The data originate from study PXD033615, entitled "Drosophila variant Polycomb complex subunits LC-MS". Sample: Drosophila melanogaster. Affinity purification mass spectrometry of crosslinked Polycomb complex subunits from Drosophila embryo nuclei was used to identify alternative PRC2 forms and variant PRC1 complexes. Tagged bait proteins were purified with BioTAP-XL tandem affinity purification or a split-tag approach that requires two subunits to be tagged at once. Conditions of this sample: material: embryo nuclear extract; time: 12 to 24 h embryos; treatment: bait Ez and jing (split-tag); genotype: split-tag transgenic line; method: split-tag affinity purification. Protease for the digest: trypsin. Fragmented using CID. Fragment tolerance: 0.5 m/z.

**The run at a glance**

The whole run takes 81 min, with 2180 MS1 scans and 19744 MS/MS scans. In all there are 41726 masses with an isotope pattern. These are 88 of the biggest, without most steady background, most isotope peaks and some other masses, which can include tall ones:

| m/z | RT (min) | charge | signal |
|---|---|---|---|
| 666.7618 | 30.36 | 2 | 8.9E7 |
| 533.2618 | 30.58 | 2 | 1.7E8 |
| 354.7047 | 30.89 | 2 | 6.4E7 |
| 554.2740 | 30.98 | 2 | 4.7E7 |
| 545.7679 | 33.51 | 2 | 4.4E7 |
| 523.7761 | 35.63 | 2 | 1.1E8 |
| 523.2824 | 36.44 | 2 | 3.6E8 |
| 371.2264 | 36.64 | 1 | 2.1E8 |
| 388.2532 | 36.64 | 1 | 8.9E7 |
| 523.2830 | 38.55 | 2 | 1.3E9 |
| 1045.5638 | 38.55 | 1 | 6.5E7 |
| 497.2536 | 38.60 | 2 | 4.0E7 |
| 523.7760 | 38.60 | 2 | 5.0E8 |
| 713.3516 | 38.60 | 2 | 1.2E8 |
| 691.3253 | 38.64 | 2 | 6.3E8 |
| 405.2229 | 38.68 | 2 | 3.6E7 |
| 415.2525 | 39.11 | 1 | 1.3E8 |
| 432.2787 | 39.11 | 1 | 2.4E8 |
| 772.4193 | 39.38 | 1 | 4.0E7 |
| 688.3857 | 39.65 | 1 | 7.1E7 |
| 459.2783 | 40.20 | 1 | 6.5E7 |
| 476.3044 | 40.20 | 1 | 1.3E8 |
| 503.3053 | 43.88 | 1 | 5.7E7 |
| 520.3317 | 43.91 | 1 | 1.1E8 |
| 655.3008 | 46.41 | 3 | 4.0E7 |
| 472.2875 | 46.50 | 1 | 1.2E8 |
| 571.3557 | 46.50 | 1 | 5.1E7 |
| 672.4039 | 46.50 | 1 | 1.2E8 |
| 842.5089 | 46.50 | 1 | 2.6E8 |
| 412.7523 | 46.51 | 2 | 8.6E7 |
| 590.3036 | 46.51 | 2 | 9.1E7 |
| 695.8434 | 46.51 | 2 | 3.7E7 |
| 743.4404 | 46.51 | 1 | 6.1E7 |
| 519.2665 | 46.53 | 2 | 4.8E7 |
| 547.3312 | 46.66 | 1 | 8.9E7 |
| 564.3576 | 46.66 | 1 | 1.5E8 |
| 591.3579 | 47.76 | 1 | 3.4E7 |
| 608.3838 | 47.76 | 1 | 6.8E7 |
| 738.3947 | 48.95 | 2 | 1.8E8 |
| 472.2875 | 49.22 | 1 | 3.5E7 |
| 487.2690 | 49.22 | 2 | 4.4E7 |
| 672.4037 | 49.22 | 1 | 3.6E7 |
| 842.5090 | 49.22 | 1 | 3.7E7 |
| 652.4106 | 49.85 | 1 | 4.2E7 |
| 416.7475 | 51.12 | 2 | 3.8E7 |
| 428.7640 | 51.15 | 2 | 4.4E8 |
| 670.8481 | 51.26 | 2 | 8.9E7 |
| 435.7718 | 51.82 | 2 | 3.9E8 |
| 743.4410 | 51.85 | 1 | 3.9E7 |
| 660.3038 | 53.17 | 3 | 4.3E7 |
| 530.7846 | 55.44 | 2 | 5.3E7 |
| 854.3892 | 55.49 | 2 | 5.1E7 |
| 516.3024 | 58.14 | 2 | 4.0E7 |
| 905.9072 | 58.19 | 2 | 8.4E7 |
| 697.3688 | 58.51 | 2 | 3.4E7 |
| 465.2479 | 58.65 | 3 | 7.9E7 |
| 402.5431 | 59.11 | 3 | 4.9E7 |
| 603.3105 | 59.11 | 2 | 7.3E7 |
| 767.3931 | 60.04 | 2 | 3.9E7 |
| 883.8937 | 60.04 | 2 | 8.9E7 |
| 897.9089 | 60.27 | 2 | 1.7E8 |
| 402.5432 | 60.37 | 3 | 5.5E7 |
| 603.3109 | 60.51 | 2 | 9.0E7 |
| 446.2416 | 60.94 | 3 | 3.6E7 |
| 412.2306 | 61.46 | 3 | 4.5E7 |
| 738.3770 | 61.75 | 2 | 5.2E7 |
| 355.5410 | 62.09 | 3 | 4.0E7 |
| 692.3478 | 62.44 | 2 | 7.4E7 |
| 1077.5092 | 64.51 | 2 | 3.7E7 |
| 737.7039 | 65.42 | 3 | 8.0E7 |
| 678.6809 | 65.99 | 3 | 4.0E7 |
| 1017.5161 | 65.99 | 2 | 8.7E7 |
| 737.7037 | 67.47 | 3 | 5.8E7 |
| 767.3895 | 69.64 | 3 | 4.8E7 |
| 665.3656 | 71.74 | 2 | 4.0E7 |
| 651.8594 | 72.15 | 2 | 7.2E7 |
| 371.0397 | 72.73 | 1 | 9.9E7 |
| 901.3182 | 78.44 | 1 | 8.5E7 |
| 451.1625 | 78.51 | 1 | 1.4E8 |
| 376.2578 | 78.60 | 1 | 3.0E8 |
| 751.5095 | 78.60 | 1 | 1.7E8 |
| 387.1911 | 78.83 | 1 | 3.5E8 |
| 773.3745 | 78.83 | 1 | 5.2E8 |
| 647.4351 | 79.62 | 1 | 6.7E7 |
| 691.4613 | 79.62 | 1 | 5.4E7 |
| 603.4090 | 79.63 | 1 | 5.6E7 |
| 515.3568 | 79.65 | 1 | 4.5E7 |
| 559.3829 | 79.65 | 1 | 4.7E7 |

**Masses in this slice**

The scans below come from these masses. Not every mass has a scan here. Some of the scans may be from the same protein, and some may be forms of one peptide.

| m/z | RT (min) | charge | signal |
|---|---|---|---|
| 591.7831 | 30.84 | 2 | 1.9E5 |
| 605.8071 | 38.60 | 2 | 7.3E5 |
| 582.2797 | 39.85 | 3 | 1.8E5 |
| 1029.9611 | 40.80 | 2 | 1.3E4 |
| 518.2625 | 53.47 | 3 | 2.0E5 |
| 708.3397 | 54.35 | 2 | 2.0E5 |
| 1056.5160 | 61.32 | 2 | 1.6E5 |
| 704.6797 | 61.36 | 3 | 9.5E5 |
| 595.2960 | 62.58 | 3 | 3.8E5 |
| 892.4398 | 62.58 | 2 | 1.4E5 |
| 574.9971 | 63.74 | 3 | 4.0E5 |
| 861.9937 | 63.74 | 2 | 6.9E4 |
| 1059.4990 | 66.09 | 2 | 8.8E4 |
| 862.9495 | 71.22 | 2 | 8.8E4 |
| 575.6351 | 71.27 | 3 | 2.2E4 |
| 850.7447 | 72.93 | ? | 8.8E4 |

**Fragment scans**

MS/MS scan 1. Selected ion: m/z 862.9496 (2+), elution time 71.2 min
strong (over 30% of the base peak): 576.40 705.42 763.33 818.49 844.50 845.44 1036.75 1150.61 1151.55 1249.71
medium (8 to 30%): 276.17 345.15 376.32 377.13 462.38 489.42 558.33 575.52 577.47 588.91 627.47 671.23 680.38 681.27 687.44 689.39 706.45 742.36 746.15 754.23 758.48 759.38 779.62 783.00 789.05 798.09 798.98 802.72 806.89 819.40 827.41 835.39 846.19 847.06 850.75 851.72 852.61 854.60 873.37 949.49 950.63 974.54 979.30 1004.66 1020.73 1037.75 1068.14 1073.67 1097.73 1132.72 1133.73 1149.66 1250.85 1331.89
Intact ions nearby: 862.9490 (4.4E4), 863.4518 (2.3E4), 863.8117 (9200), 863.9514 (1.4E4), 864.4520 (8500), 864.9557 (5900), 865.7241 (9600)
Matched peaks:
* 376.32 = y3
* 489.42 = y4
* 576.40 = y5
* 705.42 = y6
* 818.49 = y7
* 949.49 = y8
* 1036.75 = y9
* 1150.61 = y10
* 1249.71 = y11
* 763.33 = y13++
* 575.52 = b5
* 689.39 = b6
* 1149.66 = b10
* 687.44 = y6-H2O
* 558.33 = b5-NH3
* 758.48 = b7-H2O
* 577.47 = y5 isotope
* 706.45 = y6 isotope
* 819.40 = y7 isotope
* 1037.75 = y9 isotope
* 1151.55 = y10 isotope
* 1250.85 = y11 isotope
Possible peptides:
  ISFQVNSMLESITQK 0.99
From: Polycomb protein Su(z)12 (Su(z)12, Q9NJG9)

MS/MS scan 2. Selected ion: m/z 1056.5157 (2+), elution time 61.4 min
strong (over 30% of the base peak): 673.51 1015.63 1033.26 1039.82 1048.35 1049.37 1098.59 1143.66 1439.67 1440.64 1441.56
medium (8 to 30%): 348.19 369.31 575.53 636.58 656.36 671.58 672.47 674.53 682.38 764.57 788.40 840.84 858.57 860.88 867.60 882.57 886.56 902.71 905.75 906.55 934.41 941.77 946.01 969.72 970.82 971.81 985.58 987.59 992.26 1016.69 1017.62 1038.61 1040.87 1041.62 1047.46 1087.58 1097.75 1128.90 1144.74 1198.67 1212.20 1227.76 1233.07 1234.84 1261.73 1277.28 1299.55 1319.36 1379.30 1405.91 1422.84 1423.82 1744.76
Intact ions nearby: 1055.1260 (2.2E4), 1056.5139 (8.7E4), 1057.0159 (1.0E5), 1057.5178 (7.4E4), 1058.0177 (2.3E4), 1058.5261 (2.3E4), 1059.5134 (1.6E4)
Matched peaks:
* 671.58 = y5
* 1097.75 = y9
* 1439.67 = y12
* 673.51 = b6
* 886.56 = b8
* 1015.63 = b9
* 1143.66 = b10
* 369.31 = y3-NH3
* 1422.84 = y12-NH3
* 656.36 = b6-NH3
* 858.57 = a8
* 1047.46 = prec-H2O++
* 674.53 = b6 isotope
* 1016.69 = b9 isotope
* 1144.74 = b10 isotope
* 1440.64 = y12 isotope
Possible peptides:
  RSNSLDNVEQPSNWVNPR 0.90
From: Vitellogenin-2 (Yp2, P02844)

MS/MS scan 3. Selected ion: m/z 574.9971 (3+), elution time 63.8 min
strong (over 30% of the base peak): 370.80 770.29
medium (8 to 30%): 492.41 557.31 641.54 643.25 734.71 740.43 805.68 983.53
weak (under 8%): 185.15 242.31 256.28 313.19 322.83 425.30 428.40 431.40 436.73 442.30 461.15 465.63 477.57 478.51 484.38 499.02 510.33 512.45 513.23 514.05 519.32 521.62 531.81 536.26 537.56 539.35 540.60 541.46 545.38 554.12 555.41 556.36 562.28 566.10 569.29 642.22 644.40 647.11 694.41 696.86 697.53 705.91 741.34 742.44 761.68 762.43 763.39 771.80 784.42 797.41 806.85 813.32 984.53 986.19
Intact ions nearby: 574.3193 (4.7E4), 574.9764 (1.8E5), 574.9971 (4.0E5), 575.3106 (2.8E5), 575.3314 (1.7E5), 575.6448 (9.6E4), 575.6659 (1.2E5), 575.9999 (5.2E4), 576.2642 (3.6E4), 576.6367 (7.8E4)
Matched peaks:
* 431.40 = y7++
* 536.26 = y9++
* 641.54 = y11++
* 705.91 = y12++
* 734.71 = y13++
* 770.29 = y14++
* 805.68 = y15++
* 185.15 = b2
* 539.35 = b6
Possible peptides:
  IAAGEPLPLKQSEITR 0.99
From: GM14617p (Mccc1, Q9V9T5)

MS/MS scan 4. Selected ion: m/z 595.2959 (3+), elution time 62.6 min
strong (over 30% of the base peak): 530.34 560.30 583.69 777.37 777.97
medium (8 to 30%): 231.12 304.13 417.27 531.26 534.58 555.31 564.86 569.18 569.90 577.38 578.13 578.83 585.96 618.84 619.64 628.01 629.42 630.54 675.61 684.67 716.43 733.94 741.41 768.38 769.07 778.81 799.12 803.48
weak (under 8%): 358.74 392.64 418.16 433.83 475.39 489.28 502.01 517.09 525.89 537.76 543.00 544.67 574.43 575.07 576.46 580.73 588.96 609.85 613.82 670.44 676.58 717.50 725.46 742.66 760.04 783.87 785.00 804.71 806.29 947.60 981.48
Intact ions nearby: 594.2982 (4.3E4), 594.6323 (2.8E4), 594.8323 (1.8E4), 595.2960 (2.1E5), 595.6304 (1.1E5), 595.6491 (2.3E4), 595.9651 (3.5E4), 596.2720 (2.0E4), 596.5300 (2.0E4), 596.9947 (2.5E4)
Matched peaks:
* 304.13 = y2
* 417.27 = y3
* 530.34 = y4
* 629.42 = y5
* 716.43 = y6
* 358.74 = y6++
* 803.48 = y7
* 733.94 = y13++
* 777.37 = y14++
* 231.12 = b2
* 433.83 = b8++
* 981.48 = b9
* 578.13 = b11++
* 628.01 = b12++
* 684.67 = b13++
* 768.38 = y14-H2O++
* 618.84 = b12-H2O++
* 418.16 = y3 isotope
* 717.50 = y6 isotope
Possible peptides:
  TESEKSFGDSSVLLER 0.99
From: GM14617p (Mccc1, Q9V9T5)

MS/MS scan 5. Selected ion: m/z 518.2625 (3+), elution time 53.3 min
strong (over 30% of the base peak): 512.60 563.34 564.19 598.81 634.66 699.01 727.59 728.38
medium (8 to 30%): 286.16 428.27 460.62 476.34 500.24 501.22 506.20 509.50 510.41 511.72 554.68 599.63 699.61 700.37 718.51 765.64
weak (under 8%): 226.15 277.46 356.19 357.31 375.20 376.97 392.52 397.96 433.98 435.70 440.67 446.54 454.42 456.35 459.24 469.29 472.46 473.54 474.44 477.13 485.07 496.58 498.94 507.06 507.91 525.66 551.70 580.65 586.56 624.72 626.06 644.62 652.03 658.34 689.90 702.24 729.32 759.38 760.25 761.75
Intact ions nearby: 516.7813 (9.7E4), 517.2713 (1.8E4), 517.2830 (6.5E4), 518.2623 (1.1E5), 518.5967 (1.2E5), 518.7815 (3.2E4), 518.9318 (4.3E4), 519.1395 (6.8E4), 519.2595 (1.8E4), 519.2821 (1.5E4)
Matched peaks:
* 476.34 = y8++
* 563.34 = y10++
* 598.81 = y11++
* 634.66 = y12++
* 699.01 = y13++
* 727.59 = y14++
* 286.16 = b3
* 428.27 = b5
* 500.24 = y4-NH3
* 718.51 = y14-H2O++
* 512.60 = prec-H2O+++
Possible peptides:
  VGEAASSASYLRGER 0.99
From: GM14617p (Mccc1, Q9V9T5)

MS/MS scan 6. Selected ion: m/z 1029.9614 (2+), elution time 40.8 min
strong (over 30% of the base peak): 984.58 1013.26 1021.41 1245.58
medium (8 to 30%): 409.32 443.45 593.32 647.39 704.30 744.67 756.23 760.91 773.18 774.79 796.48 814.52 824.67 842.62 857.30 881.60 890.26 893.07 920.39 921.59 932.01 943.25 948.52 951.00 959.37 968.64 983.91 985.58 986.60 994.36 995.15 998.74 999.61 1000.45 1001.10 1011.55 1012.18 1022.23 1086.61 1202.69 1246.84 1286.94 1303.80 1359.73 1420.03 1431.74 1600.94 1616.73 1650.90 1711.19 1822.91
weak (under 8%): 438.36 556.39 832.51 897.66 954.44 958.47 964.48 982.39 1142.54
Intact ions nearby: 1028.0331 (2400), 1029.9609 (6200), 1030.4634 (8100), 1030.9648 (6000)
Matched peaks: no assignments
Possible peptides: unidentified

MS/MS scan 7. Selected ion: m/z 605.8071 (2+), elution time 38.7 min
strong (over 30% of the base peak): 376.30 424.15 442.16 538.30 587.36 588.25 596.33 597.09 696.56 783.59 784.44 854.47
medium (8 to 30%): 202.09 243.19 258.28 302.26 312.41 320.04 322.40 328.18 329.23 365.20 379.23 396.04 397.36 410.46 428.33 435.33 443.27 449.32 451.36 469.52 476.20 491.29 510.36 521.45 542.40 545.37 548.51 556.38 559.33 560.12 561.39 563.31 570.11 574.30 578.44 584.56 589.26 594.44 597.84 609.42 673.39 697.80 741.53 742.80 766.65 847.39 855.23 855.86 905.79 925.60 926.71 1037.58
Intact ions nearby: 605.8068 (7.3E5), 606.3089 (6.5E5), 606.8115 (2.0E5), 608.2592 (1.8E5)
Matched peaks:
* 451.36 = y3
* 538.30 = y4
* 609.42 = y5
* 696.56 = y6
* 783.59 = y7
* 854.47 = y8
* 925.60 = y9
* 556.38 = y11++
* 428.33 = b5
* 673.39 = b8
* 521.45 = y4-NH3
* 1037.58 = y10-NH3
* 258.28 = a3
* 329.23 = a4
* 597.09 = prec-H2O++
* 784.44 = y7 isotope
Possible peptides:
  VGEAASSASYLR 0.99
From: GM14617p (Mccc1, Q9V9T5)

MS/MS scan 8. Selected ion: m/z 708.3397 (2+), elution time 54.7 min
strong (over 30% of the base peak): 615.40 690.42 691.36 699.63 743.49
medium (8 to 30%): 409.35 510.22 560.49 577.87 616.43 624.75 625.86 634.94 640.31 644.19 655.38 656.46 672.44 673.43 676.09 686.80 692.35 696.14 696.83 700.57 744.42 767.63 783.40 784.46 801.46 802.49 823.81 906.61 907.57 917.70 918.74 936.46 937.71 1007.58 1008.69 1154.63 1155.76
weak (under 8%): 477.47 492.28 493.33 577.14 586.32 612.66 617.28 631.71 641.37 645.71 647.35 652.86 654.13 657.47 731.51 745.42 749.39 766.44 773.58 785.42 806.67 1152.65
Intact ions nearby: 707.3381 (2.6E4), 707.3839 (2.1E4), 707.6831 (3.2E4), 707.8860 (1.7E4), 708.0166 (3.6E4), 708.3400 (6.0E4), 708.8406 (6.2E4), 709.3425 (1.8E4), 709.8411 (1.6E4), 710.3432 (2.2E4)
Matched peaks:
* 615.40 = y7
* 743.49 = y8
* 906.61 = y9
* 1007.58 = y10
* 1154.63 = y11
* 577.87 = y11++
* 634.94 = y12++
* 409.35 = b3
* 510.22 = b4
* 673.43 = b5
* 801.46 = b6
* 492.28 = b4-H2O
* 493.33 = b4-NH3
* 655.38 = b5-H2O
* 783.40 = b6-H2O
* 784.46 = b6-NH3
* 1152.65 = b11-H2O
* 699.63 = prec-H2O++
* 616.43 = y7 isotope
* 744.42 = y8 isotope
* 785.42 = b6-NH3 isotope
* 802.49 = b6 isotope
* 907.57 = y9 isotope
* 1008.69 = y10 isotope
* 1155.76 = y11 isotope
Possible peptides:
  FNFTYQPAGSGAR 0.99
From: Polycomb protein Su(z)12 (Su(z)12, Q9NJG9)

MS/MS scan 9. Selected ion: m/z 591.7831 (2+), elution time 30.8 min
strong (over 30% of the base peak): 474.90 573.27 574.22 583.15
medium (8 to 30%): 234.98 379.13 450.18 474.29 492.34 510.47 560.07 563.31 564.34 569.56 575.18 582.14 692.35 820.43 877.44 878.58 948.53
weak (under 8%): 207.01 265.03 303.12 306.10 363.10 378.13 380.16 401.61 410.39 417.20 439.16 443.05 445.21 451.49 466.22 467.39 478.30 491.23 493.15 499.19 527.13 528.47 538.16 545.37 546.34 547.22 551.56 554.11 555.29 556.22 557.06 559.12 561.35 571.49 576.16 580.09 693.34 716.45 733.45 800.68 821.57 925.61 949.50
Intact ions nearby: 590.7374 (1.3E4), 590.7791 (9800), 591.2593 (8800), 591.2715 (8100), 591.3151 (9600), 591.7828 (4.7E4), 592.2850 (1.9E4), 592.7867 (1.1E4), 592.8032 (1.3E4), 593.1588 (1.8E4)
Matched peaks:
* 303.12 = y2
* 450.18 = y3
* 563.31 = y4
* 692.35 = y5
* 820.43 = y6
* 877.44 = y7
* 948.53 = y8
* 474.90 = y8++
* 510.47 = y9++
* 234.98 = b2
* 306.10 = b3
* 363.10 = b4
* 491.23 = b5
* 733.45 = b7
* 545.37 = y4-H2O
* 474.29 = b5-NH3
* 583.15 = prec-H2O++
* 564.34 = y4 isotope
* 693.34 = y5 isotope
* 821.57 = y6 isotope
* 878.58 = y7 isotope
* 949.50 = y8 isotope
Possible peptides:
  YAAGQELM(ox)QR 0.99
From: Polycomb protein Su(z)12 (Su(z)12, Q9NJG9)

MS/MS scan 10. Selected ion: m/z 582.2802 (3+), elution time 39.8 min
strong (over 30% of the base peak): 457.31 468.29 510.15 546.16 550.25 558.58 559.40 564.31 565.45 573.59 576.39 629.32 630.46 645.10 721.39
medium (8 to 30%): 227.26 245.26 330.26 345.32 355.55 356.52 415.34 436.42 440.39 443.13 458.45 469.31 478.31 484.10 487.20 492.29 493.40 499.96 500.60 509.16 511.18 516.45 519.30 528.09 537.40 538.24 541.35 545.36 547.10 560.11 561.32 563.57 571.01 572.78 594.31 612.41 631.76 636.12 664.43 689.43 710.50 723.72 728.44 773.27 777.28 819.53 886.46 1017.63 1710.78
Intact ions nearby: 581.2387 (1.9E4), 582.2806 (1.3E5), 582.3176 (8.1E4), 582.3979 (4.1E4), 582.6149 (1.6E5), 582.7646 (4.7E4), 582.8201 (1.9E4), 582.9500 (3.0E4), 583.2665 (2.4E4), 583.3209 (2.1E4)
Matched peaks:
* 457.31 = y4
* 629.32 = y6
* 728.44 = y7
* 415.34 = b4
* 773.27 = b7
* 1017.63 = b9
* 509.16 = b9++
* 594.31 = b11++
* 645.10 = b12++
* 541.35 = y5-NH3
* 612.41 = y6-NH3
* 710.50 = y7-H2O
* 487.20 = y9++ or y13+++
* 558.58 = y5 or b10++
* 576.39 = prec-H2O+++
* 458.45 = y4 isotope
* 630.46 = y6 isotope
Possible peptides:
  N(deam)GNKDQDPFVATPNAR 0.65
  NGN(deam)KDQDPFVATPNAR 0.10
  NGNKDQ(deam)DPFVATPNAR 0.05
Too few site-determining ions to place the modification firmly.
From: GM14617p (Mccc1, Q9V9T5)

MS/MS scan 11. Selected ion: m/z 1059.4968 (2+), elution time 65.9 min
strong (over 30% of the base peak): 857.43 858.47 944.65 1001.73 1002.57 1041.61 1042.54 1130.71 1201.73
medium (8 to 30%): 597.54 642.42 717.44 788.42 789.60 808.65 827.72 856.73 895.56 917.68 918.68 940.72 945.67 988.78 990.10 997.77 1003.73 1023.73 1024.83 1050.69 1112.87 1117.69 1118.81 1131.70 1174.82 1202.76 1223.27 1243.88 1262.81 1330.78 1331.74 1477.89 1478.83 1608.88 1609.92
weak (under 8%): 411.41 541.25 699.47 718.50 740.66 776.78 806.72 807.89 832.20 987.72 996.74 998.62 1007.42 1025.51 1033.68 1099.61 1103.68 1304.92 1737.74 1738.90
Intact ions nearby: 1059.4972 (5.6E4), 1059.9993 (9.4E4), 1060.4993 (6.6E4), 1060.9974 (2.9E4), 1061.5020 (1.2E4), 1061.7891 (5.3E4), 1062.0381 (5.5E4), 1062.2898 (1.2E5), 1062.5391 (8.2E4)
Matched peaks:
* 597.54 = y5
* 857.43 = y7
* 944.65 = y8
* 1001.73 = y9
* 1130.71 = y10
* 1201.73 = y11
* 1330.78 = y12
* 1477.89 = y13
* 1608.88 = y14
* 917.68 = b8
* 988.78 = b9
* 1117.69 = b10
* 1174.82 = b11
* 1099.61 = b10-H2O
* 1050.69 = prec-H2O++
* 918.68 = b8 isotope
* 945.67 = y8 isotope
* 1002.57 = y9 isotope
* 1118.81 = b10 isotope
* 1131.70 = y10 isotope
* 1202.76 = y11 isotope
* 1478.83 = y13 isotope
* 1609.92 = y14 isotope
Possible peptides:
  APIVEMFEAEGSPYYSTAR 0.99
From: Probable methylcrotonoyl-CoA carboxylase beta chain, mitochondrial (Mccc2, Q9V9A7)

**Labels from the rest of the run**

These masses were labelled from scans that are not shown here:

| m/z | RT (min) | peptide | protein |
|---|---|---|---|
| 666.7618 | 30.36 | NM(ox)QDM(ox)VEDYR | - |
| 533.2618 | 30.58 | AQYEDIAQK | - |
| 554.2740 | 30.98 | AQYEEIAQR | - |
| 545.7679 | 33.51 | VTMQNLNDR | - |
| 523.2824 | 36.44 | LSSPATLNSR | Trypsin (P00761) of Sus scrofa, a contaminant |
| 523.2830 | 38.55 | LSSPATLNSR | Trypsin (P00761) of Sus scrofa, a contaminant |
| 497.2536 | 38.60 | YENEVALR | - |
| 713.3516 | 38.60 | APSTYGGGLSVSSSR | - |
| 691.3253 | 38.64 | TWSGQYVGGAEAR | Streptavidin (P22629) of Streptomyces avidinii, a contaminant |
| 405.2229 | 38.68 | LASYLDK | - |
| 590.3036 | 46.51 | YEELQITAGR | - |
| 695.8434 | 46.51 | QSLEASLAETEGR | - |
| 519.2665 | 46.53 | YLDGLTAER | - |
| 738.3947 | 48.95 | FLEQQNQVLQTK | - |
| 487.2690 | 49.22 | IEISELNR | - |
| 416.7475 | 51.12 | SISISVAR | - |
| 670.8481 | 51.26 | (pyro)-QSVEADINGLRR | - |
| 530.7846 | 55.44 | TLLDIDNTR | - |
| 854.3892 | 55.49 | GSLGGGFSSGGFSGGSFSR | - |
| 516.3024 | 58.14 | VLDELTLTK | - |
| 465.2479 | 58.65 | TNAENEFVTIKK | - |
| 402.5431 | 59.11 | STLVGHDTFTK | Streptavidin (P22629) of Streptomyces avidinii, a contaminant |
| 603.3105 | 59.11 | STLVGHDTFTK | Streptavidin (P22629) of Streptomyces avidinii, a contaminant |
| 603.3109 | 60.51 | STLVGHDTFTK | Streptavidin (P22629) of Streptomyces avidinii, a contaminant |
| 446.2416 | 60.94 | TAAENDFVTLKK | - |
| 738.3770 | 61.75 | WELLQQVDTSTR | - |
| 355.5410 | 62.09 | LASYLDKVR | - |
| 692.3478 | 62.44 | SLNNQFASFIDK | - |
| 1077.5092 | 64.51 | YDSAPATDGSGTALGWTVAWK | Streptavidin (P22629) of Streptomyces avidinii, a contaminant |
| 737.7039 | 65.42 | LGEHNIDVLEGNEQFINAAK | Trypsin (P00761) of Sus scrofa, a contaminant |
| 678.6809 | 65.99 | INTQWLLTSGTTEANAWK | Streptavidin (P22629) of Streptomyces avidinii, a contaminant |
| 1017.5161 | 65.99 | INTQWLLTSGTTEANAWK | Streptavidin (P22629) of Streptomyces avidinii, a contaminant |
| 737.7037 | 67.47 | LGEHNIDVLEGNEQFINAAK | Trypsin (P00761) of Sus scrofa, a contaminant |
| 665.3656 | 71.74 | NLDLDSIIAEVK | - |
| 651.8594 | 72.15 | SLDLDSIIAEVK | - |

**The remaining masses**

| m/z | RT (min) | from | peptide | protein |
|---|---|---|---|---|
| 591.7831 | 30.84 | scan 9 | YAAGQELM(ox)QR | Su(z)12 |
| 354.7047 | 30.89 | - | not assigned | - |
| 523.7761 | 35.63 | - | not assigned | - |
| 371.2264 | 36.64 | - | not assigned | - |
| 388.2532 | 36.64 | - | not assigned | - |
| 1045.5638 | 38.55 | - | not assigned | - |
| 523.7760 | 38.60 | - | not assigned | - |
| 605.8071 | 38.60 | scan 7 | VGEAASSASYLR | Mccc1 |
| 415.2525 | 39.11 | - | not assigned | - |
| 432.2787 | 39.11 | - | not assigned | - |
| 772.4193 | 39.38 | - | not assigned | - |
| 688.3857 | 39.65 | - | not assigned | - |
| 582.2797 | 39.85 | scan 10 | N(deam)GNKDQDPFVATPNAR (site uncertain) | Mccc1 |
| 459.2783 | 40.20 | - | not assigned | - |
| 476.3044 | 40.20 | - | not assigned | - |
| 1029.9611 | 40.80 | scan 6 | not assigned | - |
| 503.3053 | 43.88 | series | probably a PEG-type polymer or detergent, one of a series 44.026 Da apart in neutral mass | - |
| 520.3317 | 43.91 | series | probably a PEG-type polymer or detergent, one of a series 44.026 Da apart in neutral mass | - |
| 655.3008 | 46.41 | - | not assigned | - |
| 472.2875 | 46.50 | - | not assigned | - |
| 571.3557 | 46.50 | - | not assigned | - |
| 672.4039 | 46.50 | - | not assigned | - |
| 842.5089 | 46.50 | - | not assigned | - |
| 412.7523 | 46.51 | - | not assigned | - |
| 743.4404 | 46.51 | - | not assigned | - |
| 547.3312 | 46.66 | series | probably a PEG-type polymer or detergent, one of a series 44.026 Da apart in neutral mass | - |
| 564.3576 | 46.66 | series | probably a PEG-type polymer or detergent, one of a series 44.026 Da apart in neutral mass | - |
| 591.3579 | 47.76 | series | probably a PEG-type polymer or detergent, one of a series 44.026 Da apart in neutral mass | - |
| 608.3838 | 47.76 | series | probably a PEG-type polymer or detergent, one of a series 44.026 Da apart in neutral mass | - |
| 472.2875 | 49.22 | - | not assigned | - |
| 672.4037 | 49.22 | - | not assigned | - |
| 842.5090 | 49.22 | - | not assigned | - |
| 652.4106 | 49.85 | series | probably a PEG-type polymer or detergent, one of a series 44.026 Da apart in neutral mass | - |
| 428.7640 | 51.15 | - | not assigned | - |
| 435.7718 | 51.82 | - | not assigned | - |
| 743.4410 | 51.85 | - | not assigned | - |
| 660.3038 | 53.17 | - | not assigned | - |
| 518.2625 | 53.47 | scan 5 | VGEAASSASYLRGER | Mccc1 |
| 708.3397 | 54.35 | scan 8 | FNFTYQPAGSGAR | Su(z)12 |
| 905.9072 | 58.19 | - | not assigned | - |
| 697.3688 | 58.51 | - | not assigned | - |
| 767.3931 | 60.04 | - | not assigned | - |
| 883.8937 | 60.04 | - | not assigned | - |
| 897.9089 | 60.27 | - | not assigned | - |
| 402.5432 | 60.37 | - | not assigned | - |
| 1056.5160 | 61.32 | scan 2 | RSNSLDNVEQPSNWVNPR | Yp2 |
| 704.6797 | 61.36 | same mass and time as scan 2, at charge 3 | RSNSLDNVEQPSNWVNPR | Yp2 |
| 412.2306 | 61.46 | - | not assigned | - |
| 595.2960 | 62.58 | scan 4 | TESEKSFGDSSVLLER | Mccc1 |
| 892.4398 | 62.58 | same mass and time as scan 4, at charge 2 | TESEKSFGDSSVLLER | Mccc1 |
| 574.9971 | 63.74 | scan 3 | IAAGEPLPLKQSEITR | Mccc1 |
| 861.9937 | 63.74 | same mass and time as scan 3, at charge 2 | IAAGEPLPLKQSEITR | Mccc1 |
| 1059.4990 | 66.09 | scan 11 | APIVEMFEAEGSPYYSTAR | Mccc2 |
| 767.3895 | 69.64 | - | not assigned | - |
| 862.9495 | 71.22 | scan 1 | ISFQVNSMLESITQK | Su(z)12 |
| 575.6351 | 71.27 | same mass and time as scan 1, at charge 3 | ISFQVNSMLESITQK | Su(z)12 |
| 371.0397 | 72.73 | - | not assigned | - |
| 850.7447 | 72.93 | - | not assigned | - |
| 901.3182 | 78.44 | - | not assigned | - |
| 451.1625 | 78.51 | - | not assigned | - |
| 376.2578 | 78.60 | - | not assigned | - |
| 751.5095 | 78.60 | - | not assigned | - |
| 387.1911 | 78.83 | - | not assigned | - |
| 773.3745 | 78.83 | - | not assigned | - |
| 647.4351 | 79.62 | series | probably a PEG-type polymer or detergent, one of a series 44.026 Da apart in neutral mass | - |
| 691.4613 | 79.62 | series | probably a PEG-type polymer or detergent, one of a series 44.026 Da apart in neutral mass | - |
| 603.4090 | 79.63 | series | probably a PEG-type polymer or detergent, one of a series 44.026 Da apart in neutral mass | - |
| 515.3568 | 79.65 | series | probably a PEG-type polymer or detergent, one of a series 44.026 Da apart in neutral mass | - |
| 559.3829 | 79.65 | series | probably a PEG-type polymer or detergent, one of a series 44.026 Da apart in neutral mass | - |

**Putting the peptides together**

- Scans 1, 8 and 9: 3 peptides of Polycomb protein Su(z)12 (Su(z)12, Q9NJG9). These scans cover residues 102-116, 437-449 and 652-661 of its 900 residues.
- Scans 3, 4, 5, 7 and 10: 5 peptides of GM14617p (Mccc1, Q9V9T5). These scans cover residues 76-90, 211-226, 341-356 and 504-519 of its 698 residues.